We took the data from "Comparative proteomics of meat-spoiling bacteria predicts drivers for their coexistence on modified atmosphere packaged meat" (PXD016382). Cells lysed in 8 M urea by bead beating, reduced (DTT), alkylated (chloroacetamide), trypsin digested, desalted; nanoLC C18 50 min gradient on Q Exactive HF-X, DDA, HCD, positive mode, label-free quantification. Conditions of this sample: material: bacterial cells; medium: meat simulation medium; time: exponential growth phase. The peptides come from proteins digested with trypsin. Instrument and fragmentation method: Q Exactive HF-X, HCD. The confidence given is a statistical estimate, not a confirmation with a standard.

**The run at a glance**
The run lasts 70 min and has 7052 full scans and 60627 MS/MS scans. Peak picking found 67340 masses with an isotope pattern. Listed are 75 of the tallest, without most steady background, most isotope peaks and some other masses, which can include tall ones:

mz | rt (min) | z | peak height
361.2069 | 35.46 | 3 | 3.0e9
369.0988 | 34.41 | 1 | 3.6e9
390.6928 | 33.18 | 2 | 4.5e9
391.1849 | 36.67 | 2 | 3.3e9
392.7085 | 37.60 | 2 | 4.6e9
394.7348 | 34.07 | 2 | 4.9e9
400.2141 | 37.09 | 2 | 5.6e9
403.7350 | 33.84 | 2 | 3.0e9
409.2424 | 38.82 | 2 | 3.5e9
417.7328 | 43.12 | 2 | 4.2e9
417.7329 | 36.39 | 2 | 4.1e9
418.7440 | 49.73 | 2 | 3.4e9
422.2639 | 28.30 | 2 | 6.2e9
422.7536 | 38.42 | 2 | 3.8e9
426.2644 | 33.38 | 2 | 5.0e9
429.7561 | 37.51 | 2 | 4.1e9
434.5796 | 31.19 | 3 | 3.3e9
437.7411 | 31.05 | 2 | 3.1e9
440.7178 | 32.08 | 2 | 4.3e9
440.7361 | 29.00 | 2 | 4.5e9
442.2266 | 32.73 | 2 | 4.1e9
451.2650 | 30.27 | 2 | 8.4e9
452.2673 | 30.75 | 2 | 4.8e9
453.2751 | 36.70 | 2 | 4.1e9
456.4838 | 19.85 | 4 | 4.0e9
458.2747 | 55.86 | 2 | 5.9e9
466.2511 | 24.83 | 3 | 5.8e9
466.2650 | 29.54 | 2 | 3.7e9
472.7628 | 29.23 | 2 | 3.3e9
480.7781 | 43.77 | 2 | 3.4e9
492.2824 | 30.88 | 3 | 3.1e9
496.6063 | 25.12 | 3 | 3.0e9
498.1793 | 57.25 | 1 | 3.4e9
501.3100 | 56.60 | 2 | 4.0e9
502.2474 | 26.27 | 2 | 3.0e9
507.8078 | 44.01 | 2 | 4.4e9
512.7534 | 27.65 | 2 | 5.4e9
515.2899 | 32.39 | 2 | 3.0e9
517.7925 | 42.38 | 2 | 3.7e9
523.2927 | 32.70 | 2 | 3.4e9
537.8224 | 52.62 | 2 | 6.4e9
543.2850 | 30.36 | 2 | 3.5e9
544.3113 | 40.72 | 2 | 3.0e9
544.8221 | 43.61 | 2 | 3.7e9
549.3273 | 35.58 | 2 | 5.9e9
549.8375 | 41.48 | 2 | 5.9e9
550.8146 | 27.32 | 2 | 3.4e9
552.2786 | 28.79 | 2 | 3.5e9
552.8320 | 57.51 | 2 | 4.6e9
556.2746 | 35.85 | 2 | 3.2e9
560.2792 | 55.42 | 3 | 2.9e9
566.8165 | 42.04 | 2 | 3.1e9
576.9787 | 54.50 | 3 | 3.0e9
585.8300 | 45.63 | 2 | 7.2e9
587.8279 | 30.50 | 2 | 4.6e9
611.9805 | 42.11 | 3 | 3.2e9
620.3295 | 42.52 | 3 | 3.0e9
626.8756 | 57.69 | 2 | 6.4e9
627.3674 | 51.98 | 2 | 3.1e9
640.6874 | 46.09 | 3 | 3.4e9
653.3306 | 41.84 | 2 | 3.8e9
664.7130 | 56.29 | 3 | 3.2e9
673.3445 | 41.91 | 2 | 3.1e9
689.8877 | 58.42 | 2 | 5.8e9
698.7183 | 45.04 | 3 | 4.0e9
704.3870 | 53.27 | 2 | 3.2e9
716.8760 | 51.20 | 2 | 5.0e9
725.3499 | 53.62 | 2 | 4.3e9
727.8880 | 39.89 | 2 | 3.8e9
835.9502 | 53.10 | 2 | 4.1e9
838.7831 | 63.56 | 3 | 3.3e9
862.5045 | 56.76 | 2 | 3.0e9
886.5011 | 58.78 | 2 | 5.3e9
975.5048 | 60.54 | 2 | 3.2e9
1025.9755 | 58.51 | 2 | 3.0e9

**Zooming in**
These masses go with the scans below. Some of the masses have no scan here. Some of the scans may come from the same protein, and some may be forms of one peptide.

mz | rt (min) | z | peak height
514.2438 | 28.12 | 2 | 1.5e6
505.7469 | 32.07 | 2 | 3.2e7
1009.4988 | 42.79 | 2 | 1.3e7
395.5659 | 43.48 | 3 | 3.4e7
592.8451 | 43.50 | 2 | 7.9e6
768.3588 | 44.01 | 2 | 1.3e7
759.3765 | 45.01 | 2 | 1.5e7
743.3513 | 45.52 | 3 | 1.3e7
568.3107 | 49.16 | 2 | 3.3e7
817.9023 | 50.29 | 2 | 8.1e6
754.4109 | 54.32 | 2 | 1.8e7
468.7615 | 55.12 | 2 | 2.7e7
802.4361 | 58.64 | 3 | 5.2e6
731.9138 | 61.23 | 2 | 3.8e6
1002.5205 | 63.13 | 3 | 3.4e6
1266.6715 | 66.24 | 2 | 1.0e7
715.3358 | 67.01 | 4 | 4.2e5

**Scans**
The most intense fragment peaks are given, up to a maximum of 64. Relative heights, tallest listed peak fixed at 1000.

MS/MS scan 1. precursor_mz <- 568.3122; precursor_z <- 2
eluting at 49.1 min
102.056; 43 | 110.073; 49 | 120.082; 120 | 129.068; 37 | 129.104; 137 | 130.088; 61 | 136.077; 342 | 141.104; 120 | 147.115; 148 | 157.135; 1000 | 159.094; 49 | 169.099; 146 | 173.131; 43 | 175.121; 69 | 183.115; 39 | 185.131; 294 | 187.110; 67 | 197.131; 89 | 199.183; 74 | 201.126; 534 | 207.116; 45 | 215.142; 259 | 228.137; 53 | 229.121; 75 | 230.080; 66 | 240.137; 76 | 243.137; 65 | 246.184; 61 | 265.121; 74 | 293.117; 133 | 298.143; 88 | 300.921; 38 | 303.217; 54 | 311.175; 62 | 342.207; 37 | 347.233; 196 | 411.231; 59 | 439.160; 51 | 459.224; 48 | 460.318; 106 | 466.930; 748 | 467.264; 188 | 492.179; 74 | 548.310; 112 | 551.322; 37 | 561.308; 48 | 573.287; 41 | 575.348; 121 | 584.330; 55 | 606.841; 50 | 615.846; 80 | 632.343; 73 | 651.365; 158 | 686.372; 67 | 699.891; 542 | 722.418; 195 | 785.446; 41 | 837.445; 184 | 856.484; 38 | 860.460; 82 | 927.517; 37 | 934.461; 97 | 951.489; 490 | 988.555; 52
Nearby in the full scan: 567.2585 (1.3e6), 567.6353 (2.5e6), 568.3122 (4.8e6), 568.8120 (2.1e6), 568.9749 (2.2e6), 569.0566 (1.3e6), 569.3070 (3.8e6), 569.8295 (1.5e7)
Peak assignments: a2 (157.135), y8 (951.489), b2 (185.131), y3 (347.233), y6 (722.418), y7 (837.445), y1 (147.115), y1-H2O (129.104), y5 (575.348), imm. F (120.082), y4 (460.318), y8-NH3 (934.461), internal NDFD (492.179), y1-NH3 (130.088), y2 (246.184)
Peptide call: ALNDFDITVK
Reliability: near certain, 99%

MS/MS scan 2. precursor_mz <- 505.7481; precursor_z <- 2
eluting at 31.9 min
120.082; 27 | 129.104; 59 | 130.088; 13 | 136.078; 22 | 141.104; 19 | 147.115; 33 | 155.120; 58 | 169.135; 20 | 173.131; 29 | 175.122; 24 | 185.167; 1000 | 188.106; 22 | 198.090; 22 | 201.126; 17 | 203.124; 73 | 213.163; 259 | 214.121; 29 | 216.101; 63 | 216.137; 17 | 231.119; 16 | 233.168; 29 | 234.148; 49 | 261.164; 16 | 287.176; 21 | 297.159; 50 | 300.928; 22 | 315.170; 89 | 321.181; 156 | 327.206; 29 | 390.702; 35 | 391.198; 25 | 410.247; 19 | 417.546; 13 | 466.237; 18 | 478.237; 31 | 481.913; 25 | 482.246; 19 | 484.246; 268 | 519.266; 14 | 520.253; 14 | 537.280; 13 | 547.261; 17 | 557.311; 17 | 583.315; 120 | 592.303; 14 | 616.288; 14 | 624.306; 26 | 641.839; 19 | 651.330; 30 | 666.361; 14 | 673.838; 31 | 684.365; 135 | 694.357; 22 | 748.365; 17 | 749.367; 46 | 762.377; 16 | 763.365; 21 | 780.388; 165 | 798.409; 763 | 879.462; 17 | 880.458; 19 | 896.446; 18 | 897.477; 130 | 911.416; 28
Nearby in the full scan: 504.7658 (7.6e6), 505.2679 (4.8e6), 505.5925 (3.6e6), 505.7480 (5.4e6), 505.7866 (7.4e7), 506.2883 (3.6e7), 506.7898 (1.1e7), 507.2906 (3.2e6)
Peak assignments: a2 (203.124), y5 (651.330), y7 (911.416), imm. F (120.082), y1 (175.122), b2 (231.119), y4 (537.280)
Peptide call: VMENTNFR
Reliability: very likely, 90%
Apparently also in the isolation window: LVNTVYSSK, 2+, precursor 505.79. Ions: y1 (147.115), b2 (213.163), y2 (234.148), y3 (321.181), b3 (327.206), y4 (484.246), y5 (583.315), y6 (684.365), y7 (798.409), y8 (897.477)

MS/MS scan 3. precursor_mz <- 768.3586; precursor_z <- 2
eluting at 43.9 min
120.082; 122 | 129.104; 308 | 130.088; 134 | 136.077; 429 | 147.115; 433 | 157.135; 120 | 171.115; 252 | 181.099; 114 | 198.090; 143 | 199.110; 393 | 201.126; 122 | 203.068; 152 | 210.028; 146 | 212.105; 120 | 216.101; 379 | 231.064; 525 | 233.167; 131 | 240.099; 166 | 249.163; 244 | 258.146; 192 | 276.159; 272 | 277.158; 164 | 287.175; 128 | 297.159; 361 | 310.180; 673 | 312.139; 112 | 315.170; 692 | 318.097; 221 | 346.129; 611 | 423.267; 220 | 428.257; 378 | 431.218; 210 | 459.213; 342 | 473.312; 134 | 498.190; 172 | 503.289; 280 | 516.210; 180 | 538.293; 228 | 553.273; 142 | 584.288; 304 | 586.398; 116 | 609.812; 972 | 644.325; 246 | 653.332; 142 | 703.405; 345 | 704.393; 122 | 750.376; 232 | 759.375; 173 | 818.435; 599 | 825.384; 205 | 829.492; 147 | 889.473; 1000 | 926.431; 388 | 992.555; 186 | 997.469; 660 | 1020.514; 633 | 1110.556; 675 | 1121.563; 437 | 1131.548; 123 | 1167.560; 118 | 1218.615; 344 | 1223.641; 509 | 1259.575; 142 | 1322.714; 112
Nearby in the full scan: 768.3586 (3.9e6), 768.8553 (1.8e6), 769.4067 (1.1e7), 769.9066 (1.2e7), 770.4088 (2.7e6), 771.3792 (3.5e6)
Peak assignments: y8 (889.473), y11++ (609.812), internal SIN (315.170), y9 (1020.514), y7 (818.435), b2 (231.064), y10 (1121.563), y1 (147.115), internal SINI (428.257), internal SIN-H2O (297.159), y6 (703.405), y11 (1218.615), y1-H2O (129.104), y4 (503.289), y2 (276.159), y12-H2O++ (644.325), b3 (318.097), y2-H2O (258.146), b5-H2O (498.190), a2 (203.068), y12++ (653.332), y1-NH3 (130.088)
Peptide call: DDSPTMADSINIEK
Reliability: near certain, 99%

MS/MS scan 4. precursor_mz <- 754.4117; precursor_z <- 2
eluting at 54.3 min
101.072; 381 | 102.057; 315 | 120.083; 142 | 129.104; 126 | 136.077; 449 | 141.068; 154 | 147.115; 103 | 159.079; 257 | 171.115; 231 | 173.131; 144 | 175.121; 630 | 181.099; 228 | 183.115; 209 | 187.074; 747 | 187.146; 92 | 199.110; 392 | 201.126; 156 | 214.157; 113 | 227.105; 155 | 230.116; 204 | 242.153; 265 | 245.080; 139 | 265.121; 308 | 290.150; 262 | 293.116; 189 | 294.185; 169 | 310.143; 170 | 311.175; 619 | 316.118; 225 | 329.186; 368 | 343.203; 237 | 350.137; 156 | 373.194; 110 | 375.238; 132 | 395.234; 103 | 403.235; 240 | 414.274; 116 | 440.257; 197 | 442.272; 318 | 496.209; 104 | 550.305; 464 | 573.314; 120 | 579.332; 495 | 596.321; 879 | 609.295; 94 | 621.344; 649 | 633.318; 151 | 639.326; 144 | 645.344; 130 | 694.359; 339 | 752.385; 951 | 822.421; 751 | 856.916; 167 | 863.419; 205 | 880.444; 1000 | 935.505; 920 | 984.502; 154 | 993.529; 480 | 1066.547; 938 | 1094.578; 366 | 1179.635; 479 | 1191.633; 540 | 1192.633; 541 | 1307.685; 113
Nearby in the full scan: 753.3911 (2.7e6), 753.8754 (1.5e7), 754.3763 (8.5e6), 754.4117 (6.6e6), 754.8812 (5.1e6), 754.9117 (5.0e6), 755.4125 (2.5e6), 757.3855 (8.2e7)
Peak assignments: y9 (1066.547), y8 (935.505), y7 (822.421), y1 (175.121), b3-H2O (311.175), y5 (579.332), y10 (1179.635), imm. Q (101.072), b3 (329.186), y6 (694.359), b4 (442.272), internal TQL (343.203), b2-H2O (183.115), b2 (201.126), a2 (173.131), imm. F (120.083), y3 (375.238), y11-H2O++ (645.344), b5 (573.314), a4 (414.274), y11 (1307.685), internal QLM (373.194)
Peptide call: VTQLMIQDGFSIR
Reliability: near certain, 99%
Apparently also in the isolation window: ADEPTLQMAFIDR, 2+, precursor 753.88. Ions: b2 (187.074), y2 (290.150), b3 (316.118), y3 (403.235), y4 (550.305), y5 (621.344), y6 (752.385), y7 (880.444), y8 (993.529), y9 (1094.578), y10 (1191.633)

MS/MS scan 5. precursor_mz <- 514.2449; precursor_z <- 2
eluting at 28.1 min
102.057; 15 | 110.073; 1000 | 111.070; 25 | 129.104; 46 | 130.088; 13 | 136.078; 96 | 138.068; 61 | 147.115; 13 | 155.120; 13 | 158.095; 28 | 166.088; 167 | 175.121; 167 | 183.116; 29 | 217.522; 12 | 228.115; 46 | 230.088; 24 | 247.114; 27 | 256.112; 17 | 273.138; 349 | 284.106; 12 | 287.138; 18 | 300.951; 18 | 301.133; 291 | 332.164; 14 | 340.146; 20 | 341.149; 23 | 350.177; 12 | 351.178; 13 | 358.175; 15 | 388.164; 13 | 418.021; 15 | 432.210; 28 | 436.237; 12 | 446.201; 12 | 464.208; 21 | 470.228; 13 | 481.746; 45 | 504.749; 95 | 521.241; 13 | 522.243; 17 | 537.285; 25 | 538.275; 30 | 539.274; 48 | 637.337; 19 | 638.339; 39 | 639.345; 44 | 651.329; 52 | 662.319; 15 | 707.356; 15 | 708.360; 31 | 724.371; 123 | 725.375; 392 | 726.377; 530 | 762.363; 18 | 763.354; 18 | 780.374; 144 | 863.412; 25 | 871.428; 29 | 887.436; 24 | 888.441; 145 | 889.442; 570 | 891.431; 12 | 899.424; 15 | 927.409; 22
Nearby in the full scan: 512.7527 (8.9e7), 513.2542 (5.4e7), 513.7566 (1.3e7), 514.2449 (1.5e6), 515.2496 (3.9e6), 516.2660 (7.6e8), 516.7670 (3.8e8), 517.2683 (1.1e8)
Peak assignments: y1 (175.121), y6 (780.374), y5 (651.329), precursor-CH4SO++ (481.746), b2-CH4SO (183.116), y7-CH4SO++ (432.210), y1-NH3 (158.095), b2 (247.114), y7-CH4SO (863.412), y4 (537.285), y7 (927.409), y7++ (464.208), y6-NH3 (763.354), y6-H2O (762.363), imm. E (102.057), y3 (436.237)
Peptide call: VM[Oxidation]ENTNFR selected as M+1
Reliability: very likely, 90%

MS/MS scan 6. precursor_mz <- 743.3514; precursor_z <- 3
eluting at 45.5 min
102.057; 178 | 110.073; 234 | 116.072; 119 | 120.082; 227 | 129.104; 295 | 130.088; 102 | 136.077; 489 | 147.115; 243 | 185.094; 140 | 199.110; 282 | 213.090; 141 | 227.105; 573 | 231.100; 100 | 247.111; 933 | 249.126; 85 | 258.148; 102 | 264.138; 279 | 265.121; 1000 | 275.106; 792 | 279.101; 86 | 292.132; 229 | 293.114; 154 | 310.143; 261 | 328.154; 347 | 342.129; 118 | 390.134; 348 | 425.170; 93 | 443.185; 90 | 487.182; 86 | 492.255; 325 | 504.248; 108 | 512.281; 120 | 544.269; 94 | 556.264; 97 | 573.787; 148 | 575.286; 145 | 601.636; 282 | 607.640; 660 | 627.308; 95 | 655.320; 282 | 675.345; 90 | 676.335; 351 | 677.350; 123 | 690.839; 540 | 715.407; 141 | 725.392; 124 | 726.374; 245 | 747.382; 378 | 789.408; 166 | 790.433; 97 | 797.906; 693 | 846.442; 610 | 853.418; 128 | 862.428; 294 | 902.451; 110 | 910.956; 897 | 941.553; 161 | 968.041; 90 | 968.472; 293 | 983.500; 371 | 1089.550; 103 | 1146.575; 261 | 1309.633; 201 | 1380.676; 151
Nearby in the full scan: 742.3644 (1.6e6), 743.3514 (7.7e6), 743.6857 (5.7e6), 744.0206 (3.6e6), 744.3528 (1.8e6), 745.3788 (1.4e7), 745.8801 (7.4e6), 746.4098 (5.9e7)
Peak assignments: a2 (265.121), y16++ (910.956), b2-H2O (275.106), y14++ (797.906), y16+++ (607.640), y8 (846.442), internal PE (227.105), y12++ (690.839), imm. Y (136.077), y13++ (747.382), y9 (983.500), y6 (676.335), b3-H2O (390.134), internal PET (328.154), y9++ (492.255), y1-H2O (129.104), y15++ (862.428), y17++ (968.472), internal PE-CO (199.110), y11++ (655.320), internal PET-H2O (310.143), y10 (1146.575), y1 (147.115), imm. H (110.073), y11 (1309.633), a1 (102.057), b2 (293.114), y12 (1380.676), y10++ (573.787), y5 (575.286), internal DP (213.090), internal DP-CO (185.094), y15-H2O++ (853.418), internal PETLA (512.281), y4 (504.248), y2-H2O (258.148), y1-NH3 (130.088), internal ET (231.100), internal PETLAY (675.345), internal DPET (443.185), internal YD (279.101)
Peptide call: EYDPETLAYYHGITANNEK
Reliability: near certain, 99%

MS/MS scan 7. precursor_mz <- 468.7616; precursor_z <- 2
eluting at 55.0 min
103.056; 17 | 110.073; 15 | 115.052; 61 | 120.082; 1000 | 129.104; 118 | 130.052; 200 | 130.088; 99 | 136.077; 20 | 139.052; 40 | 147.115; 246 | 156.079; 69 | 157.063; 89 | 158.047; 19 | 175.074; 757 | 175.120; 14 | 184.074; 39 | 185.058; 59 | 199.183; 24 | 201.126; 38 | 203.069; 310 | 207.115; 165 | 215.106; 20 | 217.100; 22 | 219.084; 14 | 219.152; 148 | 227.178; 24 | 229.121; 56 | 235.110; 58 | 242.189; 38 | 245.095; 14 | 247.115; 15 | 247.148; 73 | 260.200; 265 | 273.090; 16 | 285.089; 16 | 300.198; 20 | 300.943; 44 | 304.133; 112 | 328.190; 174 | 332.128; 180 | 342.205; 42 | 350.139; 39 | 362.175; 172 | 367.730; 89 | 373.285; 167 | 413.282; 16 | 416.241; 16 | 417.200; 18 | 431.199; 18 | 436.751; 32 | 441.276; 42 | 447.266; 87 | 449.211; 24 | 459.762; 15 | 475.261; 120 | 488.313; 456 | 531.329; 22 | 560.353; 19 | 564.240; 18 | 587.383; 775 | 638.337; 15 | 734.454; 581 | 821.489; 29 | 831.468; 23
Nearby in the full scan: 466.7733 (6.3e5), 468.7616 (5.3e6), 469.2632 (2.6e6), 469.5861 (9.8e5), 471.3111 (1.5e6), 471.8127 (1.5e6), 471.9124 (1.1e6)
Peak assignments: imm. F (120.082), y5 (587.383), a2 (175.074), y6 (734.454), y4 (488.313), b2 (203.069), y2 (260.200), y1 (147.115), b3-H2O (332.128), internal VDI (328.190), internal FVD (362.175), y3 (373.285), internal SF-CO (207.115), internal FV-CO (219.152), internal FVDI (475.261), y1-H2O (129.104), y1-NH3 (130.088), y6++ (367.730), internal FV (247.148), b2-H2O (185.058), internal SF (235.110), internal DI (229.121), internal DIL (342.205), internal VDIL (441.276), b3 (350.139), internal DI-CO (201.126), y2-H2O (242.189), y7 (821.489), internal IL (227.178), internal IL-CO (199.183), b4 (449.211), internal SF-H2O (217.100), internal VD (215.106), b5 (564.240), b4-H2O (431.199)
Peptide call: DSFVDILK
Reliability: near certain, 99%

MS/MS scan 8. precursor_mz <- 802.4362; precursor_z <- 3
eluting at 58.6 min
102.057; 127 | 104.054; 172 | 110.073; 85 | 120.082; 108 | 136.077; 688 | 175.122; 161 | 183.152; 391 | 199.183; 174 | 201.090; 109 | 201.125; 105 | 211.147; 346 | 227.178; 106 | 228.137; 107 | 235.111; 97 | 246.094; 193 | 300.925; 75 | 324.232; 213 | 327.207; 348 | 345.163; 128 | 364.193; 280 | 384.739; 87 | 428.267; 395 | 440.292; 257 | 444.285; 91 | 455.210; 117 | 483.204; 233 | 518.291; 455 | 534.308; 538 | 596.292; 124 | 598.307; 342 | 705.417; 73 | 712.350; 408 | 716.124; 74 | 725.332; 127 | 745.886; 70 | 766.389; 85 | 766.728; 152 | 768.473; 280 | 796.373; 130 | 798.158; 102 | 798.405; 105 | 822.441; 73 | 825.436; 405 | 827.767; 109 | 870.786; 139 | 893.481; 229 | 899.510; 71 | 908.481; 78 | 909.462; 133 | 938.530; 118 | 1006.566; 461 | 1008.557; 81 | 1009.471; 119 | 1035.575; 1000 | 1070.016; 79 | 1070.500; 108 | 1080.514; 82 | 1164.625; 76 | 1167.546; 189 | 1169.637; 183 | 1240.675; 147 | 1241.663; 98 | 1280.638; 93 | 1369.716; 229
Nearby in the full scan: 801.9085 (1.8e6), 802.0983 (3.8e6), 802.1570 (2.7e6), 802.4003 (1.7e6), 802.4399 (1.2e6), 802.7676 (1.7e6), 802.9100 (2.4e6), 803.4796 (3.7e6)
Peak assignments: y8 (1035.575), imm. Y (136.077), b9 (1006.566), y8++ (518.291), y5 (712.350), y6 (825.436), internal PI-CO (183.152), internal PI (211.147), y4 (598.307), b12 (1369.716), b8 (893.481), internal PIL (324.232), b10 (1169.637), a2 (199.183), y1 (175.122), b11 (1240.675), y15-NH3++ (909.462), imm. E (102.057), y7 (938.530), internal AE (201.090), internal LN (228.137), b2 (227.178), internal YA (235.111), imm. H (110.073), y9 (1164.625), b7 (822.441)
Peptide call: ILTELHDALYAEPILNPYYR selected as M+1
Reliability: near certain, 99%

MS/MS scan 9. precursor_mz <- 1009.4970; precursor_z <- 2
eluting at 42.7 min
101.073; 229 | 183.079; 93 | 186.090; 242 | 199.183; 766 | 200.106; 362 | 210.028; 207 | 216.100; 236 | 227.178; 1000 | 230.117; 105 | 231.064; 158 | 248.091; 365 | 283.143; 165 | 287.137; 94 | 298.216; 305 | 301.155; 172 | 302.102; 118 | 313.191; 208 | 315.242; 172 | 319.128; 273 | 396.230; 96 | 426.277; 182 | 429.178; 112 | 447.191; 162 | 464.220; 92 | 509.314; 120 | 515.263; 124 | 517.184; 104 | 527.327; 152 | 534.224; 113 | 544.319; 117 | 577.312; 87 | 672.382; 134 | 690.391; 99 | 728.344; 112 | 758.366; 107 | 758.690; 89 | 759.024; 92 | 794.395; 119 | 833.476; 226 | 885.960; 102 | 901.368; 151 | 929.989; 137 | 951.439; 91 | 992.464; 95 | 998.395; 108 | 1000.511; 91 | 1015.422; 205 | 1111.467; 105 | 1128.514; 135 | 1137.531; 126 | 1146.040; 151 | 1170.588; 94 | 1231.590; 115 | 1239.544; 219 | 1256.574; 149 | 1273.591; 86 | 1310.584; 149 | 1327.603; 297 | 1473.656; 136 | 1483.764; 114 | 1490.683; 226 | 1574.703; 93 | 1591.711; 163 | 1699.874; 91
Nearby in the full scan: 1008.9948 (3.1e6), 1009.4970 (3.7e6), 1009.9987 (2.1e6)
Peak assignments: b2 (227.178), a2 (199.183), y2 (248.091), internal AQ (200.106), b3 (298.216), y12 (1327.603), y3 (319.128), internal AN (186.090), internal SQ (216.100), imm. Q (101.073), y13 (1490.683), y11-NH3 (1239.544), internal LAQ (313.191), y9 (1015.422), b4 (426.277), internal AQT (301.155), internal AQT-H2O (283.143), y14 (1591.711), y4 (447.191), y2-NH3 (231.064), b5 (527.327), y8 (901.368), y11 (1256.574), y12-NH3 (1310.584), y13-NH3 (1473.656), y10 (1128.514), b6-H2O (672.382), b5-H2O (509.314), y3-NH3 (302.102), b13 (1483.764), y5 (534.224), y4-H2O (429.178), y9-NH3 (998.395), internal QT (230.117), y10-NH3 (1111.467), b6 (690.391), internal SQA (287.137), y14-NH3 (1574.703), internal AQTY (464.220)
Peptide call: LLAQTYAQLNHTESQAND selected as M+1
Reliability: near certain, 99%

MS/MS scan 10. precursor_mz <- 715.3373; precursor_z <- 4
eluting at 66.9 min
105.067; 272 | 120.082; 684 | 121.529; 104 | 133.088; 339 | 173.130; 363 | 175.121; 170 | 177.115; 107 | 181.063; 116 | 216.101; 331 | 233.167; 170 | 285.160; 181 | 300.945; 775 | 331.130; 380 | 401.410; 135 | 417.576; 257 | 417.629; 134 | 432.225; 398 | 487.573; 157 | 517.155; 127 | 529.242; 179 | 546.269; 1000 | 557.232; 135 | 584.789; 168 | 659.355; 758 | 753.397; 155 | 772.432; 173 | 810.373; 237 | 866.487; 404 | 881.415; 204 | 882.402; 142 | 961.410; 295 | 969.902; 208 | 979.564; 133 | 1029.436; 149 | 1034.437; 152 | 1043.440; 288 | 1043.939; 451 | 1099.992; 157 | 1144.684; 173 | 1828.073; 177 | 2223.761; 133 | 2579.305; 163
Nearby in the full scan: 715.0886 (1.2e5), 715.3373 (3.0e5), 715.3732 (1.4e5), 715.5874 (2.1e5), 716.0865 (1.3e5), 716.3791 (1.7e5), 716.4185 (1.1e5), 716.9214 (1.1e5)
Peak assignments: none made
Peptide call: unassigned

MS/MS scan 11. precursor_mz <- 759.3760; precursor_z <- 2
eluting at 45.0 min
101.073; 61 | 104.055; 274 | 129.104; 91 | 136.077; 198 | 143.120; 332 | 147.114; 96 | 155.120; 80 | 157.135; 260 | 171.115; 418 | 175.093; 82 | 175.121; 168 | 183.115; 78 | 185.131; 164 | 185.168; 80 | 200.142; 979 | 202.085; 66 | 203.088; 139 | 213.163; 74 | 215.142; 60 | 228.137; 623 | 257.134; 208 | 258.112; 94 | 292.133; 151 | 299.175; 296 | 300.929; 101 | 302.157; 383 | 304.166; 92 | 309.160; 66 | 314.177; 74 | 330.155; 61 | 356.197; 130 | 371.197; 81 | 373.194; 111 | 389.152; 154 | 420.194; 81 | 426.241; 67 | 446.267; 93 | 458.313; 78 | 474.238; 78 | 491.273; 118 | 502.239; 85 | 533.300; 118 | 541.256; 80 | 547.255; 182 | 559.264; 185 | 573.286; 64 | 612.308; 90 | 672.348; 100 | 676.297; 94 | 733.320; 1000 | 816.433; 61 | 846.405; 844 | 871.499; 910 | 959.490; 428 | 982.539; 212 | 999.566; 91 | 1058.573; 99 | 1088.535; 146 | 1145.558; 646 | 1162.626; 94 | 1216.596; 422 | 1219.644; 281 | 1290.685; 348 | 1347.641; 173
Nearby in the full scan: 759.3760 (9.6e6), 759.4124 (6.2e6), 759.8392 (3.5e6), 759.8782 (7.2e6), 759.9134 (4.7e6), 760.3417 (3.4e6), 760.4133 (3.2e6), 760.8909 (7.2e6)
Peak assignments: y6 (733.320), y7 (846.405), y10 (1145.558), y8 (959.490), y11 (1216.596), b2 (171.115), b3 (302.157), a2 (143.120), imm. M (104.055), b6 (559.264), y4 (547.255), y12 (1347.641), y1 (175.121), internal MAGE (389.152), y9 (1088.535), internal MA (203.088), b4 (373.194), b7 (672.348), internal AGE (258.112), y5 (676.297), y2 (304.166), internal MA-CO (175.093), internal AGEI (371.197), b6-H2O (541.256), y10++ (573.286)
Peptide call: AVMAGEILGENEER
Reliability: near certain, 99%

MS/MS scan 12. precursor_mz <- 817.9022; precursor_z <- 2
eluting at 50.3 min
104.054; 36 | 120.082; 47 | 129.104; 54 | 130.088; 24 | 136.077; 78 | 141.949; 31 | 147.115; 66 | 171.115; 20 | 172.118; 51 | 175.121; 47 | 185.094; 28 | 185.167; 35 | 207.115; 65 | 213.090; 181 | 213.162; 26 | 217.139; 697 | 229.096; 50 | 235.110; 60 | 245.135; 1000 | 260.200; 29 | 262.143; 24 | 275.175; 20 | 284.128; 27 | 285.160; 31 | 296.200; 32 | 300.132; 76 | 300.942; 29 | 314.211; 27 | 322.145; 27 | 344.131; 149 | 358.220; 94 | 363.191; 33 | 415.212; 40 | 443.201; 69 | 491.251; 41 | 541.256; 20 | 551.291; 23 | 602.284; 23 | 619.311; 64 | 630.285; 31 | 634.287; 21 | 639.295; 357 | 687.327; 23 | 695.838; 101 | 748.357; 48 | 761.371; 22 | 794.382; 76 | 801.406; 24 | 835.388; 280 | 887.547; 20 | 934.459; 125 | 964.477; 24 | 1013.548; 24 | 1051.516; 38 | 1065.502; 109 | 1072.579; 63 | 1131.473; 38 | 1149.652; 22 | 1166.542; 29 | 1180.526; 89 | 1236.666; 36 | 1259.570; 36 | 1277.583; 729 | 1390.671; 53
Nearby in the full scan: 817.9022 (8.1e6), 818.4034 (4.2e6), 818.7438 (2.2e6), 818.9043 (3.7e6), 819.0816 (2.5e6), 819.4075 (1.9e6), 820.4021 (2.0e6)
Peak assignments: b2 (245.135), y11 (1277.583), a2 (217.139), y11++ (639.295), y7 (835.388), internal PD (213.090), internal PDM (344.131), y8 (934.459), y9 (1065.502), y12++ (695.838), b3 (358.220), y10 (1180.526), internal PDMV (443.201), y1 (147.115), y5 (619.311), y1-H2O (129.104), y12 (1390.671), y6 (748.357), y4 (491.251), imm. M (104.054), y11-H2O (1259.570), y3 (363.191), y11-H2O++ (630.285), internal PD-CO (185.094), y2 (262.143), y1-NH3 (130.088), y5-NH3 (602.284), y12-NH3++ (687.327)
Peptide call: MIIPDMVSEQQTDK
Reliability: near certain, 99%

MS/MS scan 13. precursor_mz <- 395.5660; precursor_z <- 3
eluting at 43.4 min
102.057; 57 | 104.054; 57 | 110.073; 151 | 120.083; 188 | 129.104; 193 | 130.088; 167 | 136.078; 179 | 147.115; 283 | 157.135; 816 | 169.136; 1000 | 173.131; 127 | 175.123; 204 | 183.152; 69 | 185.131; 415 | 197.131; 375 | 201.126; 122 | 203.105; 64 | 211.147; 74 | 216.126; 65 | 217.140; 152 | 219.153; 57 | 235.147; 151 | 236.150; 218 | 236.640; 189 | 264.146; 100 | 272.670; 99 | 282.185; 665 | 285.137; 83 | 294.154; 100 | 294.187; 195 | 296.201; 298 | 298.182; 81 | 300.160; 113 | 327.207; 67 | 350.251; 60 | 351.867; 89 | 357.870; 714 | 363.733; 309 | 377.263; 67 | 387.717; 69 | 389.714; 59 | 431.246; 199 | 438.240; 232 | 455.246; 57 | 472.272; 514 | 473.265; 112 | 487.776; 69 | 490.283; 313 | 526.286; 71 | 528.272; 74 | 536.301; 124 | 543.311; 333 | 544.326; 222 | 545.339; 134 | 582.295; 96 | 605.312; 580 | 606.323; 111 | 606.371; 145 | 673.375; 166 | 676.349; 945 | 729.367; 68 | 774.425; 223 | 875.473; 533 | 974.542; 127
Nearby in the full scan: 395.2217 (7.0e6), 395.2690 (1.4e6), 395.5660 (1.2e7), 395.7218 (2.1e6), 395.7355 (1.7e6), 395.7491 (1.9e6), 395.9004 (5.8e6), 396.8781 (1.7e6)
Peak assignments: y9+++ (357.870), y7 (875.473), y1 (147.115), y7++ (438.240), y6 (774.425), y4 (544.326), y3 (431.246), y2 (294.187), y1-H2O (129.104), imm. F (120.083), y1-NH3 (130.088), y5 (673.375), imm. H (110.073), y8 (974.542), y9++ (536.301), y4++ (272.670), internal PVT (298.182), b2 (211.147), internal PVTTE (528.272), a2 (183.152), y8++ (487.776), y6++ (387.717), y3++ (216.126), imm. E (102.057)
Peptide call: IPVTTELHFK
Reliability: near certain, 99%

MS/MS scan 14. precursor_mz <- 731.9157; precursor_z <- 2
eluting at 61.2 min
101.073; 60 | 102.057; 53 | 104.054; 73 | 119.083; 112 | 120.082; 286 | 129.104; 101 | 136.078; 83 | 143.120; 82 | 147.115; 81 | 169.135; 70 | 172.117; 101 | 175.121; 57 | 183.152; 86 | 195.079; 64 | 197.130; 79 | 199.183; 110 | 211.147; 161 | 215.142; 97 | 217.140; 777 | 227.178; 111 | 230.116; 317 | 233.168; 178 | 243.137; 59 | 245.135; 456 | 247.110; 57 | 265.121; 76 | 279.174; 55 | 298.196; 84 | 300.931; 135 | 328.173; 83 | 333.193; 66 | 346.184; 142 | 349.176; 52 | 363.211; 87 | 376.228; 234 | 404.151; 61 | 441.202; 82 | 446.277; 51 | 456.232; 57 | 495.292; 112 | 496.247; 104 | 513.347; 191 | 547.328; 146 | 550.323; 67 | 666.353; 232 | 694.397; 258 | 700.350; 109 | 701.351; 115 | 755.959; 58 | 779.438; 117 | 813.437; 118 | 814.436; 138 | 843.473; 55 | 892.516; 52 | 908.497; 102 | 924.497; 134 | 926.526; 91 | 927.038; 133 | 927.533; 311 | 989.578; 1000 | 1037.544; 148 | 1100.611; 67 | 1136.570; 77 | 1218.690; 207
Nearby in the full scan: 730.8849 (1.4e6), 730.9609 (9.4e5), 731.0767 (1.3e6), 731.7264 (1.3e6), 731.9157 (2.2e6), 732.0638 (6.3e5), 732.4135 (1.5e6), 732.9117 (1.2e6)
Peak assignments: y9 (989.578), a2 (217.140), b2 (245.135), internal TQ (230.116), imm. F (120.082), y6 (666.353), y11 (1218.690), internal PL (211.147), b3 (346.184), y7 (779.438), y9++ (495.292), internal LI (227.178), internal LI-CO (199.183), y4 (496.247), y1-H2O (129.104), internal IT (215.142), internal PL-CO (183.152), b3-H2O (328.173), y1 (147.115), internal IT-H2O (197.130), imm. M (104.054), y10-NH3 (1100.611), imm. Q (101.073), b4-H2O (456.232), y3 (349.176), y8 (892.516)
Peptide call: MITQPLIGLFSDK
Reliability: near certain, 99%

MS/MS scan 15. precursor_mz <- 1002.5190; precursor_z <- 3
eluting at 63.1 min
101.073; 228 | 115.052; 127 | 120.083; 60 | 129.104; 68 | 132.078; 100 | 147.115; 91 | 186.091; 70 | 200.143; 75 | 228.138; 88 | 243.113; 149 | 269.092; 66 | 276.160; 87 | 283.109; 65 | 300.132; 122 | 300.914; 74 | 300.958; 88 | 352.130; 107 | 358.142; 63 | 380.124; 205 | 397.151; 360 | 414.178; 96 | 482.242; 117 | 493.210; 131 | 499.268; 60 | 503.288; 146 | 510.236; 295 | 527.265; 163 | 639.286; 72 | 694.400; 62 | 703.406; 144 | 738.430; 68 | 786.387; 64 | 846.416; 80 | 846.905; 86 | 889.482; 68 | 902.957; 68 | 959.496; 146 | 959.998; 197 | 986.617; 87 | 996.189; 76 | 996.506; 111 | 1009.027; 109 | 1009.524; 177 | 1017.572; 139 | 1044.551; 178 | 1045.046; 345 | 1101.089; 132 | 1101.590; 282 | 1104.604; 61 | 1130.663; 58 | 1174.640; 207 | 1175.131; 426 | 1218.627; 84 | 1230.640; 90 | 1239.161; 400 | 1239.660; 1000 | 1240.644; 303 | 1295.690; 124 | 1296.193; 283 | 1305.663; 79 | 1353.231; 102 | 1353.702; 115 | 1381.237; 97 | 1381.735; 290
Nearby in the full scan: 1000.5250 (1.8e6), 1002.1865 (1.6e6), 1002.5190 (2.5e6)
Peak assignments: y22++ isotope (1239.660), y22++ (1239.161), b5-NH3 (397.151), y19++ isotope (1045.046), b6-NH3 (510.236), y25++ isotope (1381.735), y23++ isotope (1296.193), y20++ isotope (1101.590), imm. Q (101.073), y21++ (1174.640), y17++ isotope (959.998), y19++ (1044.551), y18++ isotope (1009.524), b6 (527.265), b3 (243.113), y17++ (959.496), y4 (503.288), y6 (703.406), y20++ (1101.089), b2 (115.052), y23++ (1295.690), b4 (300.132), y18++ (1009.027), y25++ (1381.237), b5 (414.178), y1 (147.115), y22-NH3++ (1230.640), y2 (276.160), y11 (1218.627), y15++ (846.416), y12 (1305.663), precursor-NH3+++ (996.189), b7-NH3 (639.286), y1-H2O (129.104), y8 (889.482), y16++ (902.957), b4-NH3 (283.109), a6 (499.268), imm. F (120.083)
Peptide call: GGQGNIEFLAVLIRDDSPTMADSINIEK selected as M+2
Reliability: near certain, 98%

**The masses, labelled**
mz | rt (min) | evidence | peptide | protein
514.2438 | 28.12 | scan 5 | VM[Oxidation]ENTNFR selected as M+1 | TlyA family RNA methyltransferase (A0AB35G0K6)
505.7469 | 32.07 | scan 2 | VMENTNFR | TlyA family RNA methyltransferase (A0AB35G0K6)
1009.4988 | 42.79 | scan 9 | LLAQTYAQLNHTESQAND selected as M+1 | TlyA family RNA methyltransferase (A0AB35G0K6)
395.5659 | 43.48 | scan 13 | IPVTTELHFK | TlyA family RNA methyltransferase (A0AB35G0K6)
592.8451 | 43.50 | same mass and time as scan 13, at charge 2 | IPVTTELHFK | TlyA family RNA methyltransferase (A0AB35G0K6)
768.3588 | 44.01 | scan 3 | DDSPTMADSINIEK | TlyA family RNA methyltransferase (A0AB35G0K6)
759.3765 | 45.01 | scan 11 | AVMAGEILGENEER | TlyA family RNA methyltransferase (A0AB35G0K6)
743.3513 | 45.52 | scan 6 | EYDPETLAYYHGITANNEK | SLC45 family MFS transporter (A0AB35G0C7)
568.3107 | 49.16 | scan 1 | ALNDFDITVK | TlyA family RNA methyltransferase (A0AB35G0K6)
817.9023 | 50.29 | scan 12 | MIIPDMVSEQQTDK | SLC45 family MFS transporter (A0AB35G0C7)
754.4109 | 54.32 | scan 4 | VTQLMIQDGFSIR | TlyA family RNA methyltransferase (A0AB35G0K6)
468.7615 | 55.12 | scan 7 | DSFVDILK | SLC45 family MFS transporter (A0AB35G0C7)
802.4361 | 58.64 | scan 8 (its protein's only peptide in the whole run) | ILTELHDALYAEPILNPYYR selected as M+1 | 2'-5' RNA ligase family protein (A0ABS7V1M0) (rests on one peptide)
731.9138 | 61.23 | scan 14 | MITQPLIGLFSDK | SLC45 family MFS transporter (A0AB35G0C7)
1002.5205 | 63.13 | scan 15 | GGQGNIEFLAVLIRDDSPTMADSINIEK selected as M+2 | TlyA family RNA methyltransferase (A0AB35G0K6)
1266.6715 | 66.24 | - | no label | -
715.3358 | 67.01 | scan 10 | no label | -

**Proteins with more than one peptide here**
- Scans 1, 2, 3, 4, 5, 9, 11, 13 and 15: 8 peptides of TlyA family RNA methyltransferase (KII88_06930, A0AB35G0K6). These scans cover residues 28-41, 49-58, 75-84, 132-139, 214-226 and 235-280 of its 280 residues.
- Scans 6, 7, 12 and 14: 4 peptides of SLC45 family MFS transporter (KII88_07550, A0AB35G0C7). These scans cover residues 67-79, 145-158, 223-241 and 243-250 of its 455 residues.